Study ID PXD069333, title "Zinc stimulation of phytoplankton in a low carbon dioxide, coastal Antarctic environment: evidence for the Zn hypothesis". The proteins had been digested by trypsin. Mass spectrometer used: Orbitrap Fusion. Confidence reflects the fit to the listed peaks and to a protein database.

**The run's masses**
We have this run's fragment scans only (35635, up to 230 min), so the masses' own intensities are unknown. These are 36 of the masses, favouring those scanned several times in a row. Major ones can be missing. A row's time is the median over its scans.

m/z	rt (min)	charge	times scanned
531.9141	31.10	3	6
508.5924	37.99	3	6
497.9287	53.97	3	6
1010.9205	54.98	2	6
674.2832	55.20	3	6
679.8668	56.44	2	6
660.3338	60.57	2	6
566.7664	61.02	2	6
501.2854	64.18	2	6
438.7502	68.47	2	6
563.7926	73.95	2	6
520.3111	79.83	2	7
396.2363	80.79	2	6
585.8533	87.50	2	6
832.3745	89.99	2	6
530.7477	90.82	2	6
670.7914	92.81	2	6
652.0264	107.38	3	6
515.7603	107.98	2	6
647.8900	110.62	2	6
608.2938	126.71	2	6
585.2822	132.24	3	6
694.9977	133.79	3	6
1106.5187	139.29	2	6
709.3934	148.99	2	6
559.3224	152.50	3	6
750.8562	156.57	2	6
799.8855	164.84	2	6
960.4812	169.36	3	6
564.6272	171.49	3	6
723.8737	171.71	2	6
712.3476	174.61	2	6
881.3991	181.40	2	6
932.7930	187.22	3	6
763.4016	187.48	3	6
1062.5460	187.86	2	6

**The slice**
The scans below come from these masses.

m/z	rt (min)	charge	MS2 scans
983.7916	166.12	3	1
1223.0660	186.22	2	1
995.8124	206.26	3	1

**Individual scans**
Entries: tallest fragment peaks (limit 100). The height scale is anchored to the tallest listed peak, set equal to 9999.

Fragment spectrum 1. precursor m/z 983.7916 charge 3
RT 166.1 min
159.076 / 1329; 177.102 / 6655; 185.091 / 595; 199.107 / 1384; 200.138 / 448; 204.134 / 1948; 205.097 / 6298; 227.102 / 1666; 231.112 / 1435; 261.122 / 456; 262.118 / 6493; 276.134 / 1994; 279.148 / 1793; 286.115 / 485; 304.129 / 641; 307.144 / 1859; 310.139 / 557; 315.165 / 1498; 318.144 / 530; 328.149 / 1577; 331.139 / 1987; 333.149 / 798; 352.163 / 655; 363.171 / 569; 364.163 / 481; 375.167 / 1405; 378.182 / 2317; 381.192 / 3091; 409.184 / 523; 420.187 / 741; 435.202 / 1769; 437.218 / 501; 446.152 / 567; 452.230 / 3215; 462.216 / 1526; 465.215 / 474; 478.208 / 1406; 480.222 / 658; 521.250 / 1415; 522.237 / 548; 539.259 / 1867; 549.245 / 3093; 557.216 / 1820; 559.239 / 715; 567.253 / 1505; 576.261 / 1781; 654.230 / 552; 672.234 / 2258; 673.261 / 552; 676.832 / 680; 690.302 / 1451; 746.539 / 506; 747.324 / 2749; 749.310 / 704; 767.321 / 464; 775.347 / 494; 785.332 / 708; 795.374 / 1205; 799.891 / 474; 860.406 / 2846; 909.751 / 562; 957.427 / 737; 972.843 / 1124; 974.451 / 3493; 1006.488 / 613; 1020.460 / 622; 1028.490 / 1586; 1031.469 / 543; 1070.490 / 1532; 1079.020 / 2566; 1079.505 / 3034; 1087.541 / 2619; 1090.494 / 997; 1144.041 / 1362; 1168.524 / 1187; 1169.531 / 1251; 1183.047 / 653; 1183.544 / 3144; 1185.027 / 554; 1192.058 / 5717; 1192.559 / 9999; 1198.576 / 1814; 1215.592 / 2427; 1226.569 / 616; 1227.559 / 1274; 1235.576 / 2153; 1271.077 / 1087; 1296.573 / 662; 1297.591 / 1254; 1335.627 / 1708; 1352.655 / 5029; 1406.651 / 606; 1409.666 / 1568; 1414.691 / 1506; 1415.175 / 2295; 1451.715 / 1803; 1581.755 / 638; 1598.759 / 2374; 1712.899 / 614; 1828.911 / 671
Leading candidate: GFGFASPETGGDDIFVHQLNLGNNEEGK [very high, 99%]
Annotated peaks: y22²⁺ 13C at 1192.559 | a2 at 177.102 | b3 at 262.118 | b2 at 205.097 | y22²⁺ at 1192.058 | y12 at 1352.655 | y9 at 974.451 | a5 at 452.230 | y22-NH3²⁺ at 1183.544 | b6-H2O at 549.245 | a4 at 381.192 | y8 at 860.406 | y7 at 747.324 | y10 at 1087.541 | y20²⁺ at 1079.020 | y11 at 1215.592 | y23²⁺ at 1235.576 | int GFA at 276.134 | y2 at 204.134 | a6 at 539.259 | int PETGGD at 557.216 | y11-NH3 at 1198.576 | y13 at 1451.715 | y5 at 576.261 | y12-NH3 at 1335.627 | int PE at 227.102 | y19²⁺ at 1028.490 | int PET at 328.149 | y4 at 462.216 | b6 at 567.253 | y3-H2O at 315.165 | y6 at 690.302 | int PE-CO at 199.107 | int AS at 159.076 | y24²⁺ at 1271.077 | y9-NH3 at 957.427 | y5-NH3 at 559.239 | y12²⁺ at 676.832 | b5 at 480.222 | int FGF at 352.163 | y22-H2O²⁺ at 1183.047 | y14-NH3 at 1581.755 | y23-H2O²⁺ at 1226.569 | int SP at 185.091 | int PET-H2O at 310.139 | b4 at 409.184 | b8-H2O at 775.347 | int GNN at 286.115 | y14²⁺ at 799.891

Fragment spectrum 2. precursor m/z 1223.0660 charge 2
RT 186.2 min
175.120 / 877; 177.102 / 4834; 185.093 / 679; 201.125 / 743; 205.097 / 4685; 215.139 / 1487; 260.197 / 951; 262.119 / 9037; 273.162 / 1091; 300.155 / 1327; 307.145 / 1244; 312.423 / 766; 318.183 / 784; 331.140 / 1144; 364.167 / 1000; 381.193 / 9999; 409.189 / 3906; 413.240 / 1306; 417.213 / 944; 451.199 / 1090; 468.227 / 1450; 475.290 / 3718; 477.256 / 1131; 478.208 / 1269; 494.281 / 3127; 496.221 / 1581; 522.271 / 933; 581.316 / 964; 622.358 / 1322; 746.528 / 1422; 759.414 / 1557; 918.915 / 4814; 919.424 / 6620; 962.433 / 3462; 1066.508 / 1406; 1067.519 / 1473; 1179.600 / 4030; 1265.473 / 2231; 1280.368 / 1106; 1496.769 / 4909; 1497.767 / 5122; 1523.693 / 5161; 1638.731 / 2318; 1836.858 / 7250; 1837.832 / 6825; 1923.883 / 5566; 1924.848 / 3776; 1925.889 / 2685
Leading candidate: GFGFISPTDGGDDLFC(+57.02)HFSQIK [very high, 99%]
Annotated peaks: a4 at 381.193 | b3 at 262.119 | y16²⁺ 13C at 919.424 | y13 at 1523.693 | a2 at 177.102 | y16²⁺ at 918.915 | b2 at 205.097 | y9 at 1179.600 | b4 at 409.189 | y4 at 475.290 | y17²⁺ at 962.433 | y14 at 1638.731 | y6 at 759.414 | y8 13C at 1067.519 | y8 at 1066.508 | y5 at 622.358 | y2 at 260.197 | b5 at 522.271 | int GFI at 318.183 | int IS at 201.125 | int SP at 185.093

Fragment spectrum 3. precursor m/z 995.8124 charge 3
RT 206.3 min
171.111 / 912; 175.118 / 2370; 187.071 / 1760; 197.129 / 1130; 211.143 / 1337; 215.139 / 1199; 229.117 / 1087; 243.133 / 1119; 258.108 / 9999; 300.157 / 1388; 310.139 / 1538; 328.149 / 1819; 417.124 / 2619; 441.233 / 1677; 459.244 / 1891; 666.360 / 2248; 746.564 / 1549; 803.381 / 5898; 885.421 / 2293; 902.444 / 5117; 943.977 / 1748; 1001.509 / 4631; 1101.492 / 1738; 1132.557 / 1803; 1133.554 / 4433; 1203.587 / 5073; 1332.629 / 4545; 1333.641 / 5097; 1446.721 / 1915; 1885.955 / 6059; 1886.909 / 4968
Leading candidate: AGEIDVDADDVPTELLEAMVVTNEHFR [high, 90%]
Annotated peaks: b3 at 258.108 | y16 at 1885.955 | y6 at 803.381 | y7 at 902.444 | y11 13C at 1333.641 | y10 at 1203.587 | y8 at 1001.509 | y11 at 1332.629 | int DADD at 417.124 | y1 at 175.118 | y7-NH3 at 885.421 | y3 at 459.244 | int PTE at 328.149 | y9 at 1132.557 | int GE at 187.071 | y3-H2O at 441.233 | int PTE-H2O at 310.139 | int EI-CO at 215.139 | int VP at 197.129 | int EI at 243.133 | int ID at 229.117

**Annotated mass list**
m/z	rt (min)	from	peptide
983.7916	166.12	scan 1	GFGFASPETGGDDIFVHQLNLGNNEEGK
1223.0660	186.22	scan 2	GFGFISPTDGGDDLFC(+57.02)HFSQIK
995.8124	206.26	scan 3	AGEIDVDADDVPTELLEAMVVTNEHFR